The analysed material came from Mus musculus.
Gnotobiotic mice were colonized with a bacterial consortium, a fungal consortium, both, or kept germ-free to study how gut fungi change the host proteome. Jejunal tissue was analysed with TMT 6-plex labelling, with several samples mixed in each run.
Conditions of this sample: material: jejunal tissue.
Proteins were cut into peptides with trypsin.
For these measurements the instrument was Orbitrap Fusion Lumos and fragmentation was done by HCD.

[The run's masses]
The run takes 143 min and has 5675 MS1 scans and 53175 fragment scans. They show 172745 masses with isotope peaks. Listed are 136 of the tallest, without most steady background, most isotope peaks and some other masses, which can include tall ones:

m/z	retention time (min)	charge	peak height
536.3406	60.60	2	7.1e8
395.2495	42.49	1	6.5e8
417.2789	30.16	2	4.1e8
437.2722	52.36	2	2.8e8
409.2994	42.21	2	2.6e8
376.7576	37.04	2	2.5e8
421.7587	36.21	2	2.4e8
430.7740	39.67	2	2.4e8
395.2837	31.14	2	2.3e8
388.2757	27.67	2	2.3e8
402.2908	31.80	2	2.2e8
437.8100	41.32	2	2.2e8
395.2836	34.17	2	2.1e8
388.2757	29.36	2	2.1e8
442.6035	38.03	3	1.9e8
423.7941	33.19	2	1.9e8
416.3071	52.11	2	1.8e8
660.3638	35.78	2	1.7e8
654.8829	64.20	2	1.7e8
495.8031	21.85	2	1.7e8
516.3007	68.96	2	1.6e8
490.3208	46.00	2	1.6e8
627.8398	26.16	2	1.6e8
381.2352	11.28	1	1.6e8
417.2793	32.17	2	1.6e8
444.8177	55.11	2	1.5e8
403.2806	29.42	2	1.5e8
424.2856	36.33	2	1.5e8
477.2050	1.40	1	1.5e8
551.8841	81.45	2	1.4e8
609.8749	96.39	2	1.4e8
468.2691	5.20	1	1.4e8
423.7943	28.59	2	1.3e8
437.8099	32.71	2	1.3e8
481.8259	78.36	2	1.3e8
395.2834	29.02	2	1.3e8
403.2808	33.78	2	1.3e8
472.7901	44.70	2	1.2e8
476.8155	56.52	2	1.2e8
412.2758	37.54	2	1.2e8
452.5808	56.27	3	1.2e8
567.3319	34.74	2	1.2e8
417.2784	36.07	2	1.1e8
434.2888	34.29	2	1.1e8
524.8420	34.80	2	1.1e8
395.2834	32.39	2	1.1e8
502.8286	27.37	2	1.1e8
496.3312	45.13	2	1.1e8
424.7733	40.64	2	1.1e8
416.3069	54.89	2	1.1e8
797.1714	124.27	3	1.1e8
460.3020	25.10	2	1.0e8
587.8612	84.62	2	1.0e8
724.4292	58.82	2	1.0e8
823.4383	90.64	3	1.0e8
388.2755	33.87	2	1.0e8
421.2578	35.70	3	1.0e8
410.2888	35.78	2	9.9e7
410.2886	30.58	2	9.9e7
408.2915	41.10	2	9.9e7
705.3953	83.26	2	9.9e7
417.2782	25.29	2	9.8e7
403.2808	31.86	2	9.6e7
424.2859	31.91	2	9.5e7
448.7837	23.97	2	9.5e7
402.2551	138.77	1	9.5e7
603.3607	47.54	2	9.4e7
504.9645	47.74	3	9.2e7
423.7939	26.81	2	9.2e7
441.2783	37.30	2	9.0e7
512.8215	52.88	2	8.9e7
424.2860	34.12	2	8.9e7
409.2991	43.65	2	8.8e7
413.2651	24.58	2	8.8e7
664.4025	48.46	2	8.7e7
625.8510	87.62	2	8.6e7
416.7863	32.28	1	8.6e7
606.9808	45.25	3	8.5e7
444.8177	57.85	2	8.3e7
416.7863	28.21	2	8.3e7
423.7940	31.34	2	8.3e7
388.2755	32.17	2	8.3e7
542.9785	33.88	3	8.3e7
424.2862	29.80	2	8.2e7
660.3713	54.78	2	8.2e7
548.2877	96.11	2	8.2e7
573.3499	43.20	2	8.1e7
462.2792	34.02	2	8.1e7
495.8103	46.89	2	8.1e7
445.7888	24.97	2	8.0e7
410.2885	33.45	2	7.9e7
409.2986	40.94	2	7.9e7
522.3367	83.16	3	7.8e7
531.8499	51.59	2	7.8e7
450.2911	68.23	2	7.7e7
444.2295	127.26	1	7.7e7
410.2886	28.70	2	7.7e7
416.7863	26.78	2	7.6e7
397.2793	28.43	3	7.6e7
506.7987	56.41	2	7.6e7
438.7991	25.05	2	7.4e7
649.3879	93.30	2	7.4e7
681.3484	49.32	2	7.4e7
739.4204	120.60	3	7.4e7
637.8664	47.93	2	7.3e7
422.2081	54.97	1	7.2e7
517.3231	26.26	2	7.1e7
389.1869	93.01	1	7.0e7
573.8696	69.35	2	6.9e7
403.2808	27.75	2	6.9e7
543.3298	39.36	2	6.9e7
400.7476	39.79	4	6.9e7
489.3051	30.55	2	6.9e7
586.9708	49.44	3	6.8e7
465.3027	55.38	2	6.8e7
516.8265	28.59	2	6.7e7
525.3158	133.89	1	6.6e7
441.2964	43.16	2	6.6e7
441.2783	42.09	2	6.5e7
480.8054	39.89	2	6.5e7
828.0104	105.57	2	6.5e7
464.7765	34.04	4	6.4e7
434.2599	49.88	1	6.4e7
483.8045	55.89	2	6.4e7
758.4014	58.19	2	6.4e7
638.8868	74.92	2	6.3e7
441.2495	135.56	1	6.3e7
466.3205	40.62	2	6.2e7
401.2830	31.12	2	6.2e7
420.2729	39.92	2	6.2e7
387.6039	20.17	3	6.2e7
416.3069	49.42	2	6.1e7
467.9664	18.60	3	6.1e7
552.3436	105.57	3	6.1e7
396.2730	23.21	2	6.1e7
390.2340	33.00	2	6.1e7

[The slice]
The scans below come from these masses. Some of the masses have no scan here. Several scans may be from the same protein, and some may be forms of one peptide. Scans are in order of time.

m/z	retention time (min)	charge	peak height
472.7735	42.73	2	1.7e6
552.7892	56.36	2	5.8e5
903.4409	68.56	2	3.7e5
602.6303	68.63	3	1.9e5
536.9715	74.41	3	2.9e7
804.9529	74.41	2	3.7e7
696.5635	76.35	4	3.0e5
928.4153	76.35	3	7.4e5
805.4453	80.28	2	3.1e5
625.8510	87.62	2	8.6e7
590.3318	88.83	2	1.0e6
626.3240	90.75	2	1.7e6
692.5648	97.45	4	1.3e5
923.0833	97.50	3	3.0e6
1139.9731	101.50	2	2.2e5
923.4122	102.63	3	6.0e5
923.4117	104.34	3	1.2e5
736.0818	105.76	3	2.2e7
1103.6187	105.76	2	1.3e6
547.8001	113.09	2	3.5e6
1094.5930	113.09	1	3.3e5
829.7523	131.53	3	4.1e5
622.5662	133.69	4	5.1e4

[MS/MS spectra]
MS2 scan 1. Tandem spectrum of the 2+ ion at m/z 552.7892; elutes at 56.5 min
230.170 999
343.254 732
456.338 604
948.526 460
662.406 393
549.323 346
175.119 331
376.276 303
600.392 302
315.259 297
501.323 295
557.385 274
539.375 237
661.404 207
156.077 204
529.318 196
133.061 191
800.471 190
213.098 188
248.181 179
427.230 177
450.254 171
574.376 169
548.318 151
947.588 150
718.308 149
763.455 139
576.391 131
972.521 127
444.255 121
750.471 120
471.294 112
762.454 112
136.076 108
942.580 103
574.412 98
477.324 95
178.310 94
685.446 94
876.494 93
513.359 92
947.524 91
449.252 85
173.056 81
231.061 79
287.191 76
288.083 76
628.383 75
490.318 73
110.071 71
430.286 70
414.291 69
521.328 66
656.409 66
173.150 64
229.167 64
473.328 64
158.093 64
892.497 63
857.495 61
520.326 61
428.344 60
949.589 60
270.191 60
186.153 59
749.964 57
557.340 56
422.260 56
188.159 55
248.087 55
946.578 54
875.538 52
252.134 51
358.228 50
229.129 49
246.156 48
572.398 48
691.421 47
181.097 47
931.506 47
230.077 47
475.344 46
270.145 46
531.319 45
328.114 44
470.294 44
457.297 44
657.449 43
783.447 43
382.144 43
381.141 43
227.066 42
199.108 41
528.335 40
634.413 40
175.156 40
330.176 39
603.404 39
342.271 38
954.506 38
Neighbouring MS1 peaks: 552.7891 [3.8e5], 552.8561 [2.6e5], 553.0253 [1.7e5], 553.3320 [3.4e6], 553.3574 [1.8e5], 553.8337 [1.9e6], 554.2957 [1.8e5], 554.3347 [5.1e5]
Fragment assignments:
133.061	y1
248.087	y2
343.254	b1
456.338	b2
557.385	b3
685.446	b4
800.471	b5
857.495	b6
972.521	b7
230.077	y2-H2O
231.061	y2-NH3
288.083	y3-NH3
539.375	b3-H2O
783.447	b5-NH3
954.506	b7-H2O
315.259	a1
428.344	a2
657.449	a4
230.170	tag ion
Peptide call: (+229.16)-IITQDGDN (confidence 99%)
Source protein: Retinol-binding protein 2 (Rbp2, Q08652)

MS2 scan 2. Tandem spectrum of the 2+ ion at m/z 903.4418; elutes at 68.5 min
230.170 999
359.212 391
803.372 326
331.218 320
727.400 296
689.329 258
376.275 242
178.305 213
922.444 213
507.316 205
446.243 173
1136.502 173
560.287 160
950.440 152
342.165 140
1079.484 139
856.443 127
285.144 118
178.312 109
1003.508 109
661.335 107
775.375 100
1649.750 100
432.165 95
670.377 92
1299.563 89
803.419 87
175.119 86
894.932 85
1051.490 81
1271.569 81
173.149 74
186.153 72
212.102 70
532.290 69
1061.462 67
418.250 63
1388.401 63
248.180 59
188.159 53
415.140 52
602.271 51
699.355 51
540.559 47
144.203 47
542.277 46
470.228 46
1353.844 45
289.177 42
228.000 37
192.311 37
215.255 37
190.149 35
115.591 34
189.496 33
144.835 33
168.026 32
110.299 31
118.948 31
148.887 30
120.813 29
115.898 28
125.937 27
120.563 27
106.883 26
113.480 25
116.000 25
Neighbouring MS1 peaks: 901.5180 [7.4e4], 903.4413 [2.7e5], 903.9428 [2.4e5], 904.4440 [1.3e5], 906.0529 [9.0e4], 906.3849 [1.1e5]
Fragment assignments:
376.275	y1
507.316	y2
670.377	y3
727.400	y4
856.443	y5
1003.508	y6
359.212	b1
446.243	b2
560.287	b3
689.329	b4
803.372	b5
950.440	b6
1079.484	b7
1136.502	b8
1299.563	b9
542.277	b3-H2O
1061.462	b7-H2O
331.218	a1
418.250	a2
532.290	a3
661.335	a4
775.375	a5
922.444	a6
1051.490	a7
1271.569	a9
894.932	prec-NH3²⁺
230.170	tag ion
Peptide call: (+229.16)-ESNENFEGYMK(+229.16) (confidence 99%)
Source protein: Retinol-binding protein 2 (Rbp2, Q08652)

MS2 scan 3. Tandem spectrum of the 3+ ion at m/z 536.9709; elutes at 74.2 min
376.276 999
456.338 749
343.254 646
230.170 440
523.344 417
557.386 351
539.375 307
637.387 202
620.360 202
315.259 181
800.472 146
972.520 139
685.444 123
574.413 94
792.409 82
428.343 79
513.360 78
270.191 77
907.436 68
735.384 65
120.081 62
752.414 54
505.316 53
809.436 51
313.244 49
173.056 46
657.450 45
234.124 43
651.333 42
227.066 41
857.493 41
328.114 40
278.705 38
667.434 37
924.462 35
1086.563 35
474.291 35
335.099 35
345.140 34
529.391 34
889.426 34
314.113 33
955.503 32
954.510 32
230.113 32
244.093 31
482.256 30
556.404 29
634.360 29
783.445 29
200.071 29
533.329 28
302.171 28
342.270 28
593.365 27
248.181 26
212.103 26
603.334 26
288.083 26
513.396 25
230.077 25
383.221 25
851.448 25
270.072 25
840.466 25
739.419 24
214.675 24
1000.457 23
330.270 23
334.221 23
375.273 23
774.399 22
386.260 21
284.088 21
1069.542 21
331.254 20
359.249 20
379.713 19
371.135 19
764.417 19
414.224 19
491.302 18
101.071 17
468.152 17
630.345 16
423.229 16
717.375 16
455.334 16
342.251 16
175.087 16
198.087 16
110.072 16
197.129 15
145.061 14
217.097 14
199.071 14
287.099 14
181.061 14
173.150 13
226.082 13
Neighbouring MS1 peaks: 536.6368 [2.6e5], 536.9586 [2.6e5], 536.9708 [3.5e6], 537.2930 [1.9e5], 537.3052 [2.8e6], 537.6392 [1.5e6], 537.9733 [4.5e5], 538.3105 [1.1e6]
Against scan 1, this peptide measures about 504.33 Da heavier. The peaks in common include that scan's b1, b2, b3, b4, b5, b6 and b7. Moved by the same mass: that scan's y1 to 637.387 (y3 here), y2 to 752.414 (y4 here).
Fragment assignments:
376.276	y1
523.344	y2
637.387	y3
752.414	y4
809.436	y5
924.462	y6
343.254	b1
456.338	b2
557.386	b3
685.444	b4
800.472	b5
857.493	b6
972.520	b7
1086.563	b8
359.249	y1-NH3
620.360	y3-NH3
735.384	y4-NH3
792.409	y5-NH3
907.436	y6-NH3
539.375	b3-H2O
667.434	b4-H2O
783.445	b5-NH3
840.466	b6-NH3
954.510	b7-H2O
955.503	b7-NH3
1069.542	b8-NH3
315.259	a1
428.343	a2
529.391	a3
657.450	a4
145.061	int. DG-CO
173.056	int. DG
212.103	int. TQ-H2O
230.077	int. DN
230.113	int. TQ
244.093	int. QD
287.099	int. GDN
288.083	int. DGD
345.140	int. TQD
101.071	imm(Q)
120.081	imm(F)
230.170	tag ion
Peptide call: (+229.16)-IITQDGDNFK(+229.16) (confidence 99%)
Source protein: Retinol-binding protein 2 (Rbp2, Q08652)

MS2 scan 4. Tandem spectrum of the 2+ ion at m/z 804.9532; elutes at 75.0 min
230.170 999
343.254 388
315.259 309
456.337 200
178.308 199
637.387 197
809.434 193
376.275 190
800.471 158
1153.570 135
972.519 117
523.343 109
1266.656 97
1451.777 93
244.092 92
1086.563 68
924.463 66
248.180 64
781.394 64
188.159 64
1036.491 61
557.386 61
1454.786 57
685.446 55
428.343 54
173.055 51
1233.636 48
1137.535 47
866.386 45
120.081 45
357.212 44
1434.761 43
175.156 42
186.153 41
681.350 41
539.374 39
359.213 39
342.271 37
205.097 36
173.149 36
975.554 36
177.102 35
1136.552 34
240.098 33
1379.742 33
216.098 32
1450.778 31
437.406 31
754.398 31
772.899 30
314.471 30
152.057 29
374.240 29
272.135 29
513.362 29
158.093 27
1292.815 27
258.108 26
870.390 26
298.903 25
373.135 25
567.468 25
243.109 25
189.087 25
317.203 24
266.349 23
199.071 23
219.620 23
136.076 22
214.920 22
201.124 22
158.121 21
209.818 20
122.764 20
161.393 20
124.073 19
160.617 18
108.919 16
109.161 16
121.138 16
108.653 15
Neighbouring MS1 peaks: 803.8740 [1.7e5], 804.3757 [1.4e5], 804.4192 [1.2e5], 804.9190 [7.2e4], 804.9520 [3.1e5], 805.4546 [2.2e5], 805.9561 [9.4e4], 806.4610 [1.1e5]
Same neutral mass as scan 3, in a different charge state. Recurring here: scan 3's b5, b7, b8, y1, y2, y3, y5 and y6.
Fragment assignments:
376.275	y1
523.343	y2
637.387	y3
809.434	y5
924.463	y6
1153.570	y8
1266.656	y9
343.254	b1
456.337	b2
557.386	b3
685.446	b4
800.471	b5
972.519	b7
1086.563	b8
1233.636	b9
1136.552	y8-NH3
539.374	b3-H2O
315.259	a1
428.343	a2
173.055	int. DG
216.098	int. QD-CO
244.092	int. QD
120.081	imm(F)
230.170	tag ion
Peptide call: (+229.16)-IITQDGDNFK(+229.16) (confidence 99%)
Source protein: Retinol-binding protein 2 (Rbp2, Q08652)

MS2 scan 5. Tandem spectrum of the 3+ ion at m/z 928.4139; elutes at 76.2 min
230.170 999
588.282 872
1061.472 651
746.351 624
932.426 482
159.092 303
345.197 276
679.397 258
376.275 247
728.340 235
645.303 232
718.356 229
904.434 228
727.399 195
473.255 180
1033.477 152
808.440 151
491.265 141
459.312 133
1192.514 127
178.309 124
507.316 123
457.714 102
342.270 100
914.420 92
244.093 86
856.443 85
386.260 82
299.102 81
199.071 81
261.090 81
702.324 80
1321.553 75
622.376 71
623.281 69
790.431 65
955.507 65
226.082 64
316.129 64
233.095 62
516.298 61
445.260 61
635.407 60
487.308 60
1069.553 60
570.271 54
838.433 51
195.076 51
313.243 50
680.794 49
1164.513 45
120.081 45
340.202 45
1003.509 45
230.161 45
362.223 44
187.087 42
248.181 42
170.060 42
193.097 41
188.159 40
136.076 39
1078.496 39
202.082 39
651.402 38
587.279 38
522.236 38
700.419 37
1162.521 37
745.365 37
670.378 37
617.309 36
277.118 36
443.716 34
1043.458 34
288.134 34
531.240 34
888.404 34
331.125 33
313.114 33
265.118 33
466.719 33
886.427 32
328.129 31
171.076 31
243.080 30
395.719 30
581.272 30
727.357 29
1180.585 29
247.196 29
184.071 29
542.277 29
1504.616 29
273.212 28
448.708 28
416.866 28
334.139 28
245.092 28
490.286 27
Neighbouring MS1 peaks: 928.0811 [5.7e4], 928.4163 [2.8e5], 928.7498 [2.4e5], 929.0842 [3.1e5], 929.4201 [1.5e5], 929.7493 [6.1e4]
Relative to scan 2, this peptide measures about 977.35 Da heavier. The peaks in common include that scan's y1, y2, y3, y4, y5 and y6.
Fragment assignments:
376.275	y1
507.316	y2
670.378	y3
727.399	y4
856.443	y5
1003.509	y6
345.197	b1
473.255	b2
745.365	b5
490.286	y2-NH3
838.433	y5-H2O
570.271	b3-NH3
727.357	b5-H2O
728.340	b5-NH3
914.420	b6-NH3
1043.458	b7-NH3
445.260	a2
313.114	int. ESN-H2O
316.129	int. FEG-H2O
331.125	int. ESN
334.139	int. FEG
120.081	imm(F)
136.076	imm(Y)
159.092	imm(W)
230.170	tag ion
Peptide call: (+229.16)-DQNGTWEM(+15.99)ESNENFEGYMK(+229.16) (confidence 99%)
Source protein: Retinol-binding protein 2 (Rbp2, Q08652)

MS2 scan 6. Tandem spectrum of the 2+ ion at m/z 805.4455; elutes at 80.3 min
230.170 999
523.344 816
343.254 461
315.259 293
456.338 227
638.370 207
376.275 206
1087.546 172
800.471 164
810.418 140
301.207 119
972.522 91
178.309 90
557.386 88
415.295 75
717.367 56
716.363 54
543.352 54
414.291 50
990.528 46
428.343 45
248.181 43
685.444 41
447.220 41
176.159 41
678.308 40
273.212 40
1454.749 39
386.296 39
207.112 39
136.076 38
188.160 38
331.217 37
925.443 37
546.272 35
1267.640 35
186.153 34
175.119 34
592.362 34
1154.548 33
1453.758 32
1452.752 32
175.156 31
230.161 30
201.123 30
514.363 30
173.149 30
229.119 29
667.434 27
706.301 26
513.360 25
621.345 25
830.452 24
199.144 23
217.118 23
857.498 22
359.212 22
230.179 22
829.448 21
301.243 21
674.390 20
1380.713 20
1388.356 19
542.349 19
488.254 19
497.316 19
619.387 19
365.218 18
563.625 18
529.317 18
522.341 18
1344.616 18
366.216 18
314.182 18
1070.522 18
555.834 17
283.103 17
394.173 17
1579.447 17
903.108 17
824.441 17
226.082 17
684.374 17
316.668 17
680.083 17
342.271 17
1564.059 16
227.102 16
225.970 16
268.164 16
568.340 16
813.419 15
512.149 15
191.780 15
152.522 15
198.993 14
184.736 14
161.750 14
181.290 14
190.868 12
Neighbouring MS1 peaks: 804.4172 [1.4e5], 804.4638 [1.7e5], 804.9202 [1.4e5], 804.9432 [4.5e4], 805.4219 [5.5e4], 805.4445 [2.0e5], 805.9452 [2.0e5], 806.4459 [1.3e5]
Against scan 4, the neutral mass is about 0.98 Da heavier. Shared peaks include that scan's b1, b2, b3, b4, b5, b7, y1 and y2. Moved by the same mass: scan 4's b8 to 1087.546, y3 to 638.370, y5 to 810.418, y6 to 925.443, y8 to 1154.548.
Fragment assignments:
376.275	y1
523.344	y2
638.370	y3
810.418	y5
925.443	y6
1154.548	y8
1267.640	y9
343.254	b1
456.338	b2
557.386	b3
685.444	b4
800.471	b5
857.498	b6
972.522	b7
1087.546	b8
621.345	y3-NH3
667.434	b4-H2O
1070.522	b8-NH3
315.259	a1
428.343	a2
230.170	tag ion
Peptide call: (+229.16)-IITQDGDN(+0.98)FK(+229.16) (confidence 99%)
Source protein: Retinol-binding protein 2 (Rbp2, Q08652)

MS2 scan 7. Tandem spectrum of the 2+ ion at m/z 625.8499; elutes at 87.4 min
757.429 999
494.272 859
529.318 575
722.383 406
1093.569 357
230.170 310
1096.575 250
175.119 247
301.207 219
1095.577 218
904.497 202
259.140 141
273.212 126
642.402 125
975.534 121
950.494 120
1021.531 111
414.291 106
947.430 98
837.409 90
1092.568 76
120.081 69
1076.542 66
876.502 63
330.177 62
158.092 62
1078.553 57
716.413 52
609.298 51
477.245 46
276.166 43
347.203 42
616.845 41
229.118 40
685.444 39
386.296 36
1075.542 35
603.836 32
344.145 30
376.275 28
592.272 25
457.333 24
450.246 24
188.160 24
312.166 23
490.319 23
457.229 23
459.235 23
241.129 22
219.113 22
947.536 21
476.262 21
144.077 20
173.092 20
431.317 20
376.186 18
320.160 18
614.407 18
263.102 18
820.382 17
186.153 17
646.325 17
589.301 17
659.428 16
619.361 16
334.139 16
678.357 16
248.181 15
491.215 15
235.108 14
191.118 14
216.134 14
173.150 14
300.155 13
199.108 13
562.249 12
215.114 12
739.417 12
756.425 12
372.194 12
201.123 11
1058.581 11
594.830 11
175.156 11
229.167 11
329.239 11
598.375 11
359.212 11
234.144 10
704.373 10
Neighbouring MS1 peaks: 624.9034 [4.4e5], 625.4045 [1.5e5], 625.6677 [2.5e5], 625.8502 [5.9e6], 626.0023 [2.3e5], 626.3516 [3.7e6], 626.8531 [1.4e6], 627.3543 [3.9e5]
Fragment assignments:
175.119	y1
276.166	y2
347.203	y3
494.272	y4
609.298	y5
722.383	y6
837.409	y7
950.494	y8
301.207	b1
414.291	b2
529.318	b3
642.402	b4
757.429	b5
904.497	b6
975.534	b7
158.092	y1-NH3
259.140	y2-NH3
330.177	y3-NH3
476.262	y4-H2O
477.245	y4-NH3
592.272	y5-NH3
704.373	y6-H2O
820.382	y7-NH3
739.417	b5-H2O
273.212	a1
386.296	a2
614.407	a4
876.502	a6
947.536	a7
616.845	prec-H2O²⁺
173.092	int. AT
191.118	int. FA-CO
201.123	int. LD-CO
219.113	int. FA
229.118	int. LD
235.108	int. DF-CO
263.102	int. DF
320.160	int. FAT
334.139	int. DFA
344.145	int. DID
376.186	int. IDF
457.229	int. LDID
491.215	int. DIDF
120.081	imm(F)
230.170	tag ion
Peptide call: (+229.16)-ALDIDFATR (confidence 99%)
Source protein: Retinol-binding protein 2 (Rbp2, Q08652)

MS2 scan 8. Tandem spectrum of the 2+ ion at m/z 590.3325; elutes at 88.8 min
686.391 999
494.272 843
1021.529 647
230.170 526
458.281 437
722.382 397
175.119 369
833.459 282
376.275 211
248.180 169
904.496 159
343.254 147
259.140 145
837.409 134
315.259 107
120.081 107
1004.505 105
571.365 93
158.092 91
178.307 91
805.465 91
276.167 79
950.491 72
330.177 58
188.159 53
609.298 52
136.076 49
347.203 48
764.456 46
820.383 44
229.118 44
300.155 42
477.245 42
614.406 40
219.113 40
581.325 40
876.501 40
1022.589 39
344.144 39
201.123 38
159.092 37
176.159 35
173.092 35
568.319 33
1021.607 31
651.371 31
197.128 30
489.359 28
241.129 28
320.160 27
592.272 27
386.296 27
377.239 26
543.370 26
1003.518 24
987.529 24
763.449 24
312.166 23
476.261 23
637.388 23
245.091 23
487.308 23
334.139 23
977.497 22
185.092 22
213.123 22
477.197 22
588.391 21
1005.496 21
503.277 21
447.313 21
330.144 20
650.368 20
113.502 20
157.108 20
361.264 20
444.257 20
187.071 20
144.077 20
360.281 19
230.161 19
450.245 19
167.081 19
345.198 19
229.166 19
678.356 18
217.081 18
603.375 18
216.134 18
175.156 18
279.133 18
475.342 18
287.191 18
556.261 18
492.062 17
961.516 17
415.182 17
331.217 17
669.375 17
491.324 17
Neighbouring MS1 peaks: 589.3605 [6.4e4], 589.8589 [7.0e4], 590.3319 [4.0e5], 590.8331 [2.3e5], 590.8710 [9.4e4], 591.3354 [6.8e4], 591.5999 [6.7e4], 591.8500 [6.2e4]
Against scan 7, this peptide measures about 71.03 Da lighter. The peaks in common include scan 7's y1, y2, y3, y4, y5, y6 and y7. Moved by the same mass: that scan's b2 to 343.254 (b1 here), b3 to 458.281 (b2 here), b4 to 571.365 (b3 here), b5 to 686.391 (b4 here), b6 to 833.459 (b5 here).
Fragment assignments:
175.119	y1
276.167	y2
347.203	y3
494.272	y4
609.298	y5
722.382	y6
837.409	y7
343.254	b1
458.281	b2
571.365	b3
686.391	b4
833.459	b5
904.496	b6
157.108	y1-H2O
158.092	y1-NH3
259.140	y2-NH3
330.177	y3-NH3
476.261	y4-H2O
477.245	y4-NH3
592.272	y5-NH3
820.383	y7-NH3
987.529	b7-H2O
315.259	a1
543.370	a3
805.465	a5
876.501	a6
581.325	prec-H2O²⁺
173.092	int. AT
201.123	int. DI-CO
219.113	int. FA
229.118	int. DI
320.160	int. FAT
334.139	int. DFA
344.144	int. DID
120.081	imm(F)
230.170	tag ion
Peptide call: (+229.16)-LDIDFATR (confidence 99%)
Source protein: Retinol-binding protein 2 (Rbp2, Q08652)

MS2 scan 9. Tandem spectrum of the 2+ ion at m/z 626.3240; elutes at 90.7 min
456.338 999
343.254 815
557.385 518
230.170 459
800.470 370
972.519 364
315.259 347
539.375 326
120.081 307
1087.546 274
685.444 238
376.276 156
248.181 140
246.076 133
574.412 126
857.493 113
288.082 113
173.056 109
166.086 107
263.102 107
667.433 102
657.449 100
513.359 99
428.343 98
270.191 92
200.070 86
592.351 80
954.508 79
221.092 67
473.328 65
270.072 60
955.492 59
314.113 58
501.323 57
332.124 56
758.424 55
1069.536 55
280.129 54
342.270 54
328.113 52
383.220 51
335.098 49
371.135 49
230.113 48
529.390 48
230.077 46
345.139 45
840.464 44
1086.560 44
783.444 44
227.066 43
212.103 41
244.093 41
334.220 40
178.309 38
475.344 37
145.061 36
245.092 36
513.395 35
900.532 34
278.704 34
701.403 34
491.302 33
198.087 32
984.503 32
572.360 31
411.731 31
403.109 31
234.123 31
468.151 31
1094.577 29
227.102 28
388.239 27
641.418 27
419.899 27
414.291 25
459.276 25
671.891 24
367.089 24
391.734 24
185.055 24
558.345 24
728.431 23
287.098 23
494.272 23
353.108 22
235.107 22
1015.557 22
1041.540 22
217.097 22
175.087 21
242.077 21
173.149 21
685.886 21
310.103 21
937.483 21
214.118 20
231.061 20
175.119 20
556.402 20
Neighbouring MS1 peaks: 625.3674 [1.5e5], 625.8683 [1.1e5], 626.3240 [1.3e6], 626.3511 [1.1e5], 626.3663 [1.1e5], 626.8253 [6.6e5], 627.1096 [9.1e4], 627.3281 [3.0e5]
Against scan 1, this peptide measures about 147.07 Da heavier. Shared peaks include that scan's b1, b2, b3, b4, b5, b6 and b7. Moved by the same mass: that scan's y1 to 280.129 (y2 here).
Fragment assignments:
166.086	y1
280.129	y2
343.254	b1
456.338	b2
557.385	b3
685.444	b4
800.470	b5
857.493	b6
972.519	b7
1086.560	b8
263.102	y2-NH3
539.375	b3-H2O
667.433	b4-H2O
783.444	b5-NH3
840.464	b6-NH3
954.508	b7-H2O
955.492	b7-NH3
1069.536	b8-NH3
315.259	a1
428.343	a2
529.390	a3
657.449	a4
145.061	int. DG-CO
173.056	int. DG
212.103	int. TQ-H2O
230.077	int. DN
230.113	int. TQ
244.093	int. QD
287.098	int. GDN
288.082	int. DGD
345.139	int. TQD
120.081	imm(F)
230.170	tag ion
Peptide call: (+229.16)-IITQDGDNF (confidence 99%)
Source protein: Retinol-binding protein 2 (Rbp2, Q08652)

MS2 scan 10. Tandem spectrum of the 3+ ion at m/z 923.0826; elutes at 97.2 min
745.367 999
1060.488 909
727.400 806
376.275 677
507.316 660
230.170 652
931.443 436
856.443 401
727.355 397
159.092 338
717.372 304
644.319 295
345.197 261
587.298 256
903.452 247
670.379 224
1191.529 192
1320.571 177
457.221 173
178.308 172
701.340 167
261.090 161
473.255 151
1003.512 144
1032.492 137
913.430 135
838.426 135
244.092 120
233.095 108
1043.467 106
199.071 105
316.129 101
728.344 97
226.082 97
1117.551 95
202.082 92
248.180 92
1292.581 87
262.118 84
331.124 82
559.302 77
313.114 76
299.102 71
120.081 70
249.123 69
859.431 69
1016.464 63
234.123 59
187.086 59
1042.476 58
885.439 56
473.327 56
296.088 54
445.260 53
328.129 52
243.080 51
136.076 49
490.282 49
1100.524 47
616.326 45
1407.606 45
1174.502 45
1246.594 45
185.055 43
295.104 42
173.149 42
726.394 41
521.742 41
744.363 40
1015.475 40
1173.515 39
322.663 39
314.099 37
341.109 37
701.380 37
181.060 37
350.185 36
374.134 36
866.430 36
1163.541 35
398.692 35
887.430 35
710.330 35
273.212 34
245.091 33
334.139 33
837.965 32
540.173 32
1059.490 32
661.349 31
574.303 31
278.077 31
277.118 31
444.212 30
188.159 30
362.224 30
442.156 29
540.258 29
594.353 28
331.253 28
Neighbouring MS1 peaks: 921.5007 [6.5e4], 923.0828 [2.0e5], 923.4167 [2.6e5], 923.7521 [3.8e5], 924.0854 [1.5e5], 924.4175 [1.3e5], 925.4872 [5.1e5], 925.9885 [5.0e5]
Relative to scan 5, the neutral mass is about 15.99 Da lighter. Recurring here: that scan's b2, b5, y1, y2, y3, y4, y5 and y6.
Fragment assignments:
376.275	y1
507.316	y2
670.379	y3
727.400	y4
856.443	y5
1003.512	y6
1117.551	y7
1246.594	y8
345.197	b1
473.255	b2
587.298	b3
644.319	b4
745.367	b5
931.443	b6
1060.488	b7
1191.529	b8
1320.571	b9
1407.606	b10
838.426	y5-H2O
1100.524	y7-NH3
727.355	b5-H2O
728.344	b5-NH3
913.430	b6-H2O
1042.476	b7-H2O
1043.467	b7-NH3
1173.515	b8-H2O
1174.502	b8-NH3
445.260	a2
559.302	a3
616.326	a4
717.372	a5
903.452	a6
1032.492	a7
1163.541	a8
1292.581	a9
202.082	int. SN
226.082	int. NE-H2O
233.095	int. EM-CO
234.123	int. NF-CO
243.080	int. EM-H2O
244.092	int. NE
249.123	int. FE-CO
261.090	int. EM
262.118	int. NF
277.118	int. FE
313.114	int. ESN-H2O
316.129	int. WE
331.124	int. ESN
334.139	int. FEG
120.081	imm(F)
136.076	imm(Y)
159.092	imm(W)
230.170	tag ion
Peptide call: (+229.16)-DQNGTWEMESNENFEGYMK(+229.16) (confidence 99%)
Source protein: Retinol-binding protein 2 (Rbp2, Q08652)

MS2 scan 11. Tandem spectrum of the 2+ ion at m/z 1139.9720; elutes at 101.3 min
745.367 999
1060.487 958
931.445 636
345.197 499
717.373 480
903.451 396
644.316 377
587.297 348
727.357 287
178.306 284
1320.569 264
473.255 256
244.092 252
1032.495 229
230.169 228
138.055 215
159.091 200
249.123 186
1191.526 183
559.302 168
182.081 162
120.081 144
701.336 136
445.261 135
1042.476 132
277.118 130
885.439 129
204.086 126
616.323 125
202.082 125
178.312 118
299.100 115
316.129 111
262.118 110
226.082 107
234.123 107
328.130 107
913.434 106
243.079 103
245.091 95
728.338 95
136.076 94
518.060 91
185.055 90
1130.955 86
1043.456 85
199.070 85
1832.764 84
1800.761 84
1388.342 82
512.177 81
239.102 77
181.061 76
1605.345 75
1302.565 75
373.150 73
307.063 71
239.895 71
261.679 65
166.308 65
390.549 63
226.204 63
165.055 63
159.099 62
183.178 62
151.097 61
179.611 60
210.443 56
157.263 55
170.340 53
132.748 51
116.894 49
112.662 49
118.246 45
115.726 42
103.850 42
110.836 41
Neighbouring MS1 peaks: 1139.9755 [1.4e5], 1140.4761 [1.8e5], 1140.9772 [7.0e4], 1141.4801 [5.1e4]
Against scan 10, this peptide measures about 488.30 Da lighter. Shared peaks include scan 10's b2, b3, b4, b5, b6, b7, b8 and b9. Shifted by that mass: scan 10's y3 to 182.081 (y1 here), y4 to 239.102 (y2 here).
Fragment assignments:
182.081	y1
239.102	y2
345.197	b1
473.255	b2
587.297	b3
644.316	b4
745.367	b5
931.445	b6
1060.487	b7
1191.526	b8
1320.569	b9
727.357	b5-H2O
728.338	b5-NH3
913.434	b6-H2O
1042.476	b7-H2O
1043.456	b7-NH3
1302.565	b9-H2O
445.261	a2
559.302	a3
616.323	a4
717.373	a5
903.451	a6
1032.495	a7
1130.955	prec-H2O²⁺
202.082	int. SN
226.082	int. NE-H2O
234.123	int. NF-CO
244.092	int. NE
249.123	int. FE-CO
262.118	int. NF
277.118	int. FE
316.129	int. WE
120.081	imm(F)
136.076	imm(Y)
159.091	imm(W)
230.169	tag ion
Peptide call: (+229.16)-DQNGTWEMESNENFEGY (confidence 99%)
Source protein: Retinol-binding protein 2 (Rbp2, Q08652)

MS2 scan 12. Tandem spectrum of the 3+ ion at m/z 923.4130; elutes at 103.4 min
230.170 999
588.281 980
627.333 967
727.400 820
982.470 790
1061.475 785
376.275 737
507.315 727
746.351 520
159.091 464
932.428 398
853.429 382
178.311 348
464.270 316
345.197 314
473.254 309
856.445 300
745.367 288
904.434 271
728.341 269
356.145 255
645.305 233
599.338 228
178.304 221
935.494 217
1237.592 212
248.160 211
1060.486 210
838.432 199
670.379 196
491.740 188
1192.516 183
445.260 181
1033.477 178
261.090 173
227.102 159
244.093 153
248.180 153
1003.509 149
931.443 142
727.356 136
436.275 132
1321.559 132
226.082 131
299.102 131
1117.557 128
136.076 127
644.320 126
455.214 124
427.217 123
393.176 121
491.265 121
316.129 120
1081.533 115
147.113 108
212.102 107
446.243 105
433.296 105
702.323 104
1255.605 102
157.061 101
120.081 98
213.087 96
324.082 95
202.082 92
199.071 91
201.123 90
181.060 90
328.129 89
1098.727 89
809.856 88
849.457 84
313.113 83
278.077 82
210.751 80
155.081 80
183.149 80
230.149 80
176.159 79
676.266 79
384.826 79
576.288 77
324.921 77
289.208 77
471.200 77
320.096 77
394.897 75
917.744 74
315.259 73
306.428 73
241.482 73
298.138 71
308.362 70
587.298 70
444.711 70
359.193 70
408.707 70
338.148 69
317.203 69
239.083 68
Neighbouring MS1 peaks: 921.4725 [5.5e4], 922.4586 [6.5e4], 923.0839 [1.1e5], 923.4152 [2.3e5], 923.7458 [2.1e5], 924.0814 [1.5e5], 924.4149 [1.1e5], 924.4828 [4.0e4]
Relative to scan 10, this peptide measures about 0.99 Da heavier. The peaks in common include scan 10's b2, y1, y2, y3, y4, y5, y6 and y7. Moved by the same mass: scan 10's b3 to 588.281, b4 to 645.305, b5 to 746.351, b6 to 932.428, b7 to 1061.475.
Fragment assignments:
376.275	y1
507.315	y2
670.379	y3
727.400	y4
856.445	y5
1003.509	y6
1117.557	y7
345.197	b1
473.254	b2
588.281	b3
645.305	b4
746.351	b5
932.428	b6
1061.475	b7
1192.516	b8
1321.559	b9
838.432	y5-H2O
728.341	b5-H2O
317.203	a1
445.260	a2
904.434	a6
1033.477	a7
917.744	prec-NH3³⁺
202.082	int. SN
244.093	int. QN(+0.98)
261.090	int. EM
316.129	int. WE
120.081	imm(F)
136.076	imm(Y)
159.091	imm(W)
230.170	tag ion
Peptide call: (+229.16)-DQN(+0.98)GTWEMESNENFEGYMK(+229.16) (confidence 95%)
Source protein: Retinol-binding protein 2 (Rbp2, Q08652)

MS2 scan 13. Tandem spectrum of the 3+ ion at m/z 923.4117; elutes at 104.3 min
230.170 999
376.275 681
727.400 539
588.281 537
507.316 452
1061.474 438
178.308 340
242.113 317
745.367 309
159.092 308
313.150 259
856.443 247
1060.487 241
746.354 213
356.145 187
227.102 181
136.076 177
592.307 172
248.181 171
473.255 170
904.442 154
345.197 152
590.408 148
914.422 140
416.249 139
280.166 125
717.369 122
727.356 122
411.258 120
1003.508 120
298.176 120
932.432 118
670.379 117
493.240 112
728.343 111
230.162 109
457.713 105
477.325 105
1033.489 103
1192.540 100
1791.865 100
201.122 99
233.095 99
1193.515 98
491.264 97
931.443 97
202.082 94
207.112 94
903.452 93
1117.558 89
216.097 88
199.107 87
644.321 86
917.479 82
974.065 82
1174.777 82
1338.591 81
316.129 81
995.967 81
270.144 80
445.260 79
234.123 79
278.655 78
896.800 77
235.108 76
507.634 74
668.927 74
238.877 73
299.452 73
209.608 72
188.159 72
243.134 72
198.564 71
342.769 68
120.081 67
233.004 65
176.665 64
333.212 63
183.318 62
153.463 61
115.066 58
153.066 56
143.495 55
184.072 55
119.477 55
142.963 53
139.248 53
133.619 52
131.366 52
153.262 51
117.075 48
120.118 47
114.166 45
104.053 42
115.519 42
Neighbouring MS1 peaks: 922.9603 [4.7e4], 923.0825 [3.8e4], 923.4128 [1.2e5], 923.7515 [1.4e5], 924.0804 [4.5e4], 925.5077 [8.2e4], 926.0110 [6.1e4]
Same precursor as scan 12. Recurring here: scan 12's b7, y1, y2, y3, y4, y5, y6 and y7.
Fragment assignments:
376.275	y1
507.316	y2
670.379	y3
727.400	y4
856.443	y5
1003.508	y6
1117.558	y7
345.197	b1
473.255	b2
588.281	b3
746.354	b5
932.432	b6
1061.474	b7
728.343	b5-H2O
914.422	b6-H2O
445.260	a2
104.053	imm(M)
120.081	imm(F)
136.076	imm(Y)
159.092	imm(W)
230.170	tag ion
Peptide call: (+229.16)-DQN(+0.98)GTWEMESNENFEGYMK(+229.16) (confidence 75%); else (+229.16)-DQNGTWEMESN(+0.98)ENFEGYMK(+229.16) (confidence 5%)
Source protein: Retinol-binding protein 2 (Rbp2, Q08652), if the peptide is right

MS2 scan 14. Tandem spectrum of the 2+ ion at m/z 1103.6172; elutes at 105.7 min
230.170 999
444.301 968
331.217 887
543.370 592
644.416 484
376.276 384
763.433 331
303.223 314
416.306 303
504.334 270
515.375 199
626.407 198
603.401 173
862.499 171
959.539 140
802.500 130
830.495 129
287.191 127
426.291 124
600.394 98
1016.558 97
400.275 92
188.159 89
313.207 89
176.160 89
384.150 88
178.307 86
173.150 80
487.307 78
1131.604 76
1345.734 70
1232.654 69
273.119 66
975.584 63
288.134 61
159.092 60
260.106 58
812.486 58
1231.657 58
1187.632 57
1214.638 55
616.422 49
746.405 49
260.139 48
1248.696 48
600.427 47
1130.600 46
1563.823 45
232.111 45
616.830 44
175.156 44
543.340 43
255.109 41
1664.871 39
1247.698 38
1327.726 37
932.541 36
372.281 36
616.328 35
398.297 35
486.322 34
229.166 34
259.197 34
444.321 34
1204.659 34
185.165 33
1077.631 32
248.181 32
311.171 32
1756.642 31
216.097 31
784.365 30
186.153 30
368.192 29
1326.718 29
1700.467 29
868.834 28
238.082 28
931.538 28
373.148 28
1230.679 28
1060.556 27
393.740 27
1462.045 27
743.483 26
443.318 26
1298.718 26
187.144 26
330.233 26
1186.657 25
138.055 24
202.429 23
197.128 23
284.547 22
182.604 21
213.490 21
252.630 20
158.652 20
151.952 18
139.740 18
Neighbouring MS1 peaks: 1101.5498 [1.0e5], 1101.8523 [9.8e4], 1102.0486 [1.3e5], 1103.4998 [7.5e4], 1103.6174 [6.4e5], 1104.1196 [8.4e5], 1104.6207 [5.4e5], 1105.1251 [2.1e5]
Fragment assignments:
376.276	y1
504.334	y2
603.401	y3
763.433	y4
862.499	y5
975.584	y6
1247.698	y9
331.217	b1
444.301	b2
543.370	b3
644.416	b4
830.495	b5
959.539	b6
1016.558	b7
1130.600	b8
1231.657	b9
486.322	y2-H2O
487.307	y2-NH3
746.405	y4-NH3
1230.679	y9-NH3
426.291	b2-H2O
626.407	b4-H2O
812.486	b5-H2O
1326.718	b10-H2O
303.223	a1
416.306	a2
515.375	a3
616.422	a4
802.500	a5
931.538	a6
216.097	int. NT
232.111	int. VC(+57.02)-CO
255.109	int. GNT-H2O
260.106	int. VC(+57.02)
260.139	int. TW-CO
273.119	int. GNT
288.134	int. TW
373.148	int. WEG
159.092	imm(W)
230.170	tag ion
1232.654	b9 13C
1248.696	y9 13C
1327.726	b10-H2O 13C
Peptide call: (+229.16)-TLVTWEGNTLVC(+57.02)VQK(+229.16) (confidence 99%)
Source protein: Retinol-binding protein 2 (Rbp2, Q08652)

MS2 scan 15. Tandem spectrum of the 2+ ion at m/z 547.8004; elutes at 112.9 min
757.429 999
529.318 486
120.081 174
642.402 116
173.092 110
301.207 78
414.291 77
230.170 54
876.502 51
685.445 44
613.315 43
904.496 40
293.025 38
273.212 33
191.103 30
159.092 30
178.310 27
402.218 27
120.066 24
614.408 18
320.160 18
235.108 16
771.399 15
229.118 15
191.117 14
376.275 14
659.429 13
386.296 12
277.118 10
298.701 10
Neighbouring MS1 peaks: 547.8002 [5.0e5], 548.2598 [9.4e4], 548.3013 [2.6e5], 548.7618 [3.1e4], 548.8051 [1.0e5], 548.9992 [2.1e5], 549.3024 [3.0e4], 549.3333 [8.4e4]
Relative to scan 7, the neutral mass is about 156.10 Da lighter. Recurring here: that scan's b1, b2, b3, b4, b5 and b6. Shifted by that mass: scan 7's y2 to 120.066 (y1 here), y3 to 191.103 (y2 here).
Fragment assignments:
120.066	y1
191.103	y2
301.207	b1
414.291	b2
529.318	b3
642.402	b4
757.429	b5
904.496	b6
173.092	y2-H2O
320.160	y3-H2O
273.212	a1
386.296	a2
614.408	a4
876.502	a6
229.118	int. LD
120.081	imm(F)
230.170	tag ion
Peptide call: (+229.16)-ALDIDFAT (confidence 99%)
Source protein: Retinol-binding protein 2 (Rbp2, Q08652)

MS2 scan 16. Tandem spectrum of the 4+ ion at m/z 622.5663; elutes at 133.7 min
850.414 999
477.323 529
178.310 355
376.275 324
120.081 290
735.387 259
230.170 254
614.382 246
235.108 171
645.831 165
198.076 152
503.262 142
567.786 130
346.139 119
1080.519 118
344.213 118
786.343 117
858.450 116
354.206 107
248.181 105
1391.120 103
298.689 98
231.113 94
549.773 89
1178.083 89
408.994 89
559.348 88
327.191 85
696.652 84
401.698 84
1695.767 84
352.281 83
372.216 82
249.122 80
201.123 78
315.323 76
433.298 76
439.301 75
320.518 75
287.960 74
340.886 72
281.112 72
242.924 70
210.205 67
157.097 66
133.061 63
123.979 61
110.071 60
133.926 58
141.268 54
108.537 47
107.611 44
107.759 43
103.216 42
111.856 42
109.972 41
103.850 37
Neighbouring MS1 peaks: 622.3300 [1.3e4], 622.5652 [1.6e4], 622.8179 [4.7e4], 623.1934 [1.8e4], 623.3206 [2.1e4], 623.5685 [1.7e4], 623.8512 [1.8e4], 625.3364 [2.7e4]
Fragment assignments:
376.275	y1
477.323	y2
614.382	y3
372.216	y4²⁺
858.450	y5
503.262	y6²⁺
567.786	y7²⁺
645.831	y9²⁺
344.213	b1
735.387	b4
850.414	b5
298.689	y3-H2O²⁺
1080.519	b7-H2O
157.097	int. VG
201.123	int. TV
231.113	int. FT-H2O
249.122	int. FT
110.071	imm(H)
120.081	imm(F)
230.170	tag ion
Peptide call: (+229.16)-NYDLDFTVGVEFDEHTK(+229.16) (confidence 99%)
Source protein: Retinol-binding protein 2 (Rbp2, Q08652)

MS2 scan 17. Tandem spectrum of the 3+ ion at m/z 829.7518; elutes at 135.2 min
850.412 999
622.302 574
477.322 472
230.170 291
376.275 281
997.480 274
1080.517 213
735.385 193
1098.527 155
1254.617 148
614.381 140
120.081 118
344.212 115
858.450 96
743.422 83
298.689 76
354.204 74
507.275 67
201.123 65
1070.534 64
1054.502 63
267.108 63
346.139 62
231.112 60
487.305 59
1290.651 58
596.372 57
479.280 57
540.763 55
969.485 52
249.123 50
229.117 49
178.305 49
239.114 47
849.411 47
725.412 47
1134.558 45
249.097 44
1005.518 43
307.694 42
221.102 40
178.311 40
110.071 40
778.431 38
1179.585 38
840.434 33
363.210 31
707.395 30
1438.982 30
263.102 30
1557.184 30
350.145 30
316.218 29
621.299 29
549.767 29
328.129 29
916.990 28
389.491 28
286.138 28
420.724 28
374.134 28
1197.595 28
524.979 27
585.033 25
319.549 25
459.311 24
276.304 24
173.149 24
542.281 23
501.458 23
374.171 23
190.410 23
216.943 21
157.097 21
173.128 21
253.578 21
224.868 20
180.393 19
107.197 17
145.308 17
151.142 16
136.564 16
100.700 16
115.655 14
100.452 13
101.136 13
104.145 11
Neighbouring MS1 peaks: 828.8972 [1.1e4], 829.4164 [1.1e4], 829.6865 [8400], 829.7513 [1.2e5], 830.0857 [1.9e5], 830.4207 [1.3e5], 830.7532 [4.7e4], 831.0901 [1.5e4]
The same neutral mass as scan 16, in a different charge state, but 2 min later. Shared peaks include that scan's b1, b4, b5, y1, y2, y3 and y5.
Fragment assignments:
376.275	y1
477.322	y2
614.381	y3
307.694	y3²⁺
743.422	y4
858.450	y5
1005.518	y6
1134.558	y7
1290.651	y9
344.212	b1
507.275	b2
622.302	b3
735.385	b4
850.412	b5
997.480	b6
1098.527	b7
1197.595	b8
1254.617	b9
459.311	y2-H2O
596.372	y3-H2O
298.689	y3-H2O²⁺
725.412	y4-H2O
363.210	y4-H2O²⁺
840.434	y5-H2O
420.724	y5-H2O²⁺
1080.517	b7-H2O
1179.585	b8-H2O
316.218	a1
479.280	a2
707.395	a4
969.485	a6
1070.534	a7
157.097	int. VG
173.128	int. TV-CO
201.123	int. TV
221.102	int. HT-H2O
229.117	int. DL
231.112	int. FT-H2O
239.114	int. HT
249.097	int. EH-H2O
249.123	int. FT
263.102	int. DF
267.108	int. EH
286.138	int. GVE
110.071	imm(H)
120.081	imm(F)
230.170	tag ion
Peptide call: (+229.16)-NYDLDFTVGVEFDEHTK(+229.16) (confidence 99%)
Source protein: Retinol-binding protein 2 (Rbp2, Q08652)

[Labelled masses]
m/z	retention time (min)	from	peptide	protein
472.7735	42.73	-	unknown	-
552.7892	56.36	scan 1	(+229.16)-IITQDGDN	Rbp2
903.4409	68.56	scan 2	(+229.16)-ESNENFEGYMK(+229.16)	Rbp2
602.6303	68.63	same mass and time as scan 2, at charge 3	(+229.16)-ESNENFEGYMK(+229.16)	Rbp2
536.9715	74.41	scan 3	(+229.16)-IITQDGDNFK(+229.16)	Rbp2
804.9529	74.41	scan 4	(+229.16)-IITQDGDNFK(+229.16)	Rbp2
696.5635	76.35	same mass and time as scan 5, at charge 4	(+229.16)-DQNGTWEM(+15.99)ESNENFEGYMK(+229.16)	Rbp2
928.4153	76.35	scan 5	(+229.16)-DQNGTWEM(+15.99)ESNENFEGYMK(+229.16)	Rbp2
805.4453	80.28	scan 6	(+229.16)-IITQDGDN(+0.98)FK(+229.16)	Rbp2
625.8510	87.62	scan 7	(+229.16)-ALDIDFATR	Rbp2
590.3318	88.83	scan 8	(+229.16)-LDIDFATR	Rbp2
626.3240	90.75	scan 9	(+229.16)-IITQDGDNF	Rbp2
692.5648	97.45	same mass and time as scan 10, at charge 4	(+229.16)-DQNGTWEMESNENFEGYMK(+229.16)	Rbp2
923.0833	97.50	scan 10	(+229.16)-DQNGTWEMESNENFEGYMK(+229.16)	Rbp2
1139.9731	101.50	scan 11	(+229.16)-DQNGTWEMESNENFEGY	Rbp2
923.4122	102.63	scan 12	(+229.16)-DQN(+0.98)GTWEMESNENFEGYMK(+229.16)	Rbp2
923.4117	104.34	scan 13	(+229.16)-DQN(+0.98)GTWEMESNENFEGYMK(+229.16) (uncertain)	Rbp2, if the peptide is right
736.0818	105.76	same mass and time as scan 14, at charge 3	(+229.16)-TLVTWEGNTLVC(+57.02)VQK(+229.16)	Rbp2
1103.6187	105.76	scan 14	(+229.16)-TLVTWEGNTLVC(+57.02)VQK(+229.16)	Rbp2
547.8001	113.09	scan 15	(+229.16)-ALDIDFAT	Rbp2
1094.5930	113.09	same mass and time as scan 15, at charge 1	(+229.16)-ALDIDFAT	Rbp2
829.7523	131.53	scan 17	(+229.16)-NYDLDFTVGVEFDEHTK(+229.16)	Rbp2
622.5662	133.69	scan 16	(+229.16)-NYDLDFTVGVEFDEHTK(+229.16)	Rbp2

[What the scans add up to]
- Scans 1, 2, 3, 4, 5, 6, 7, 8, 9, 10, 11, 12, 14, 15, 16 and 17: 11 peptides of Retinol-binding protein 2 (Rbp2, Q08652). These scans cover residues 4-31, 42-51, 60-76 and 85-99 of its 134 residues. Scan 13 may belong here too.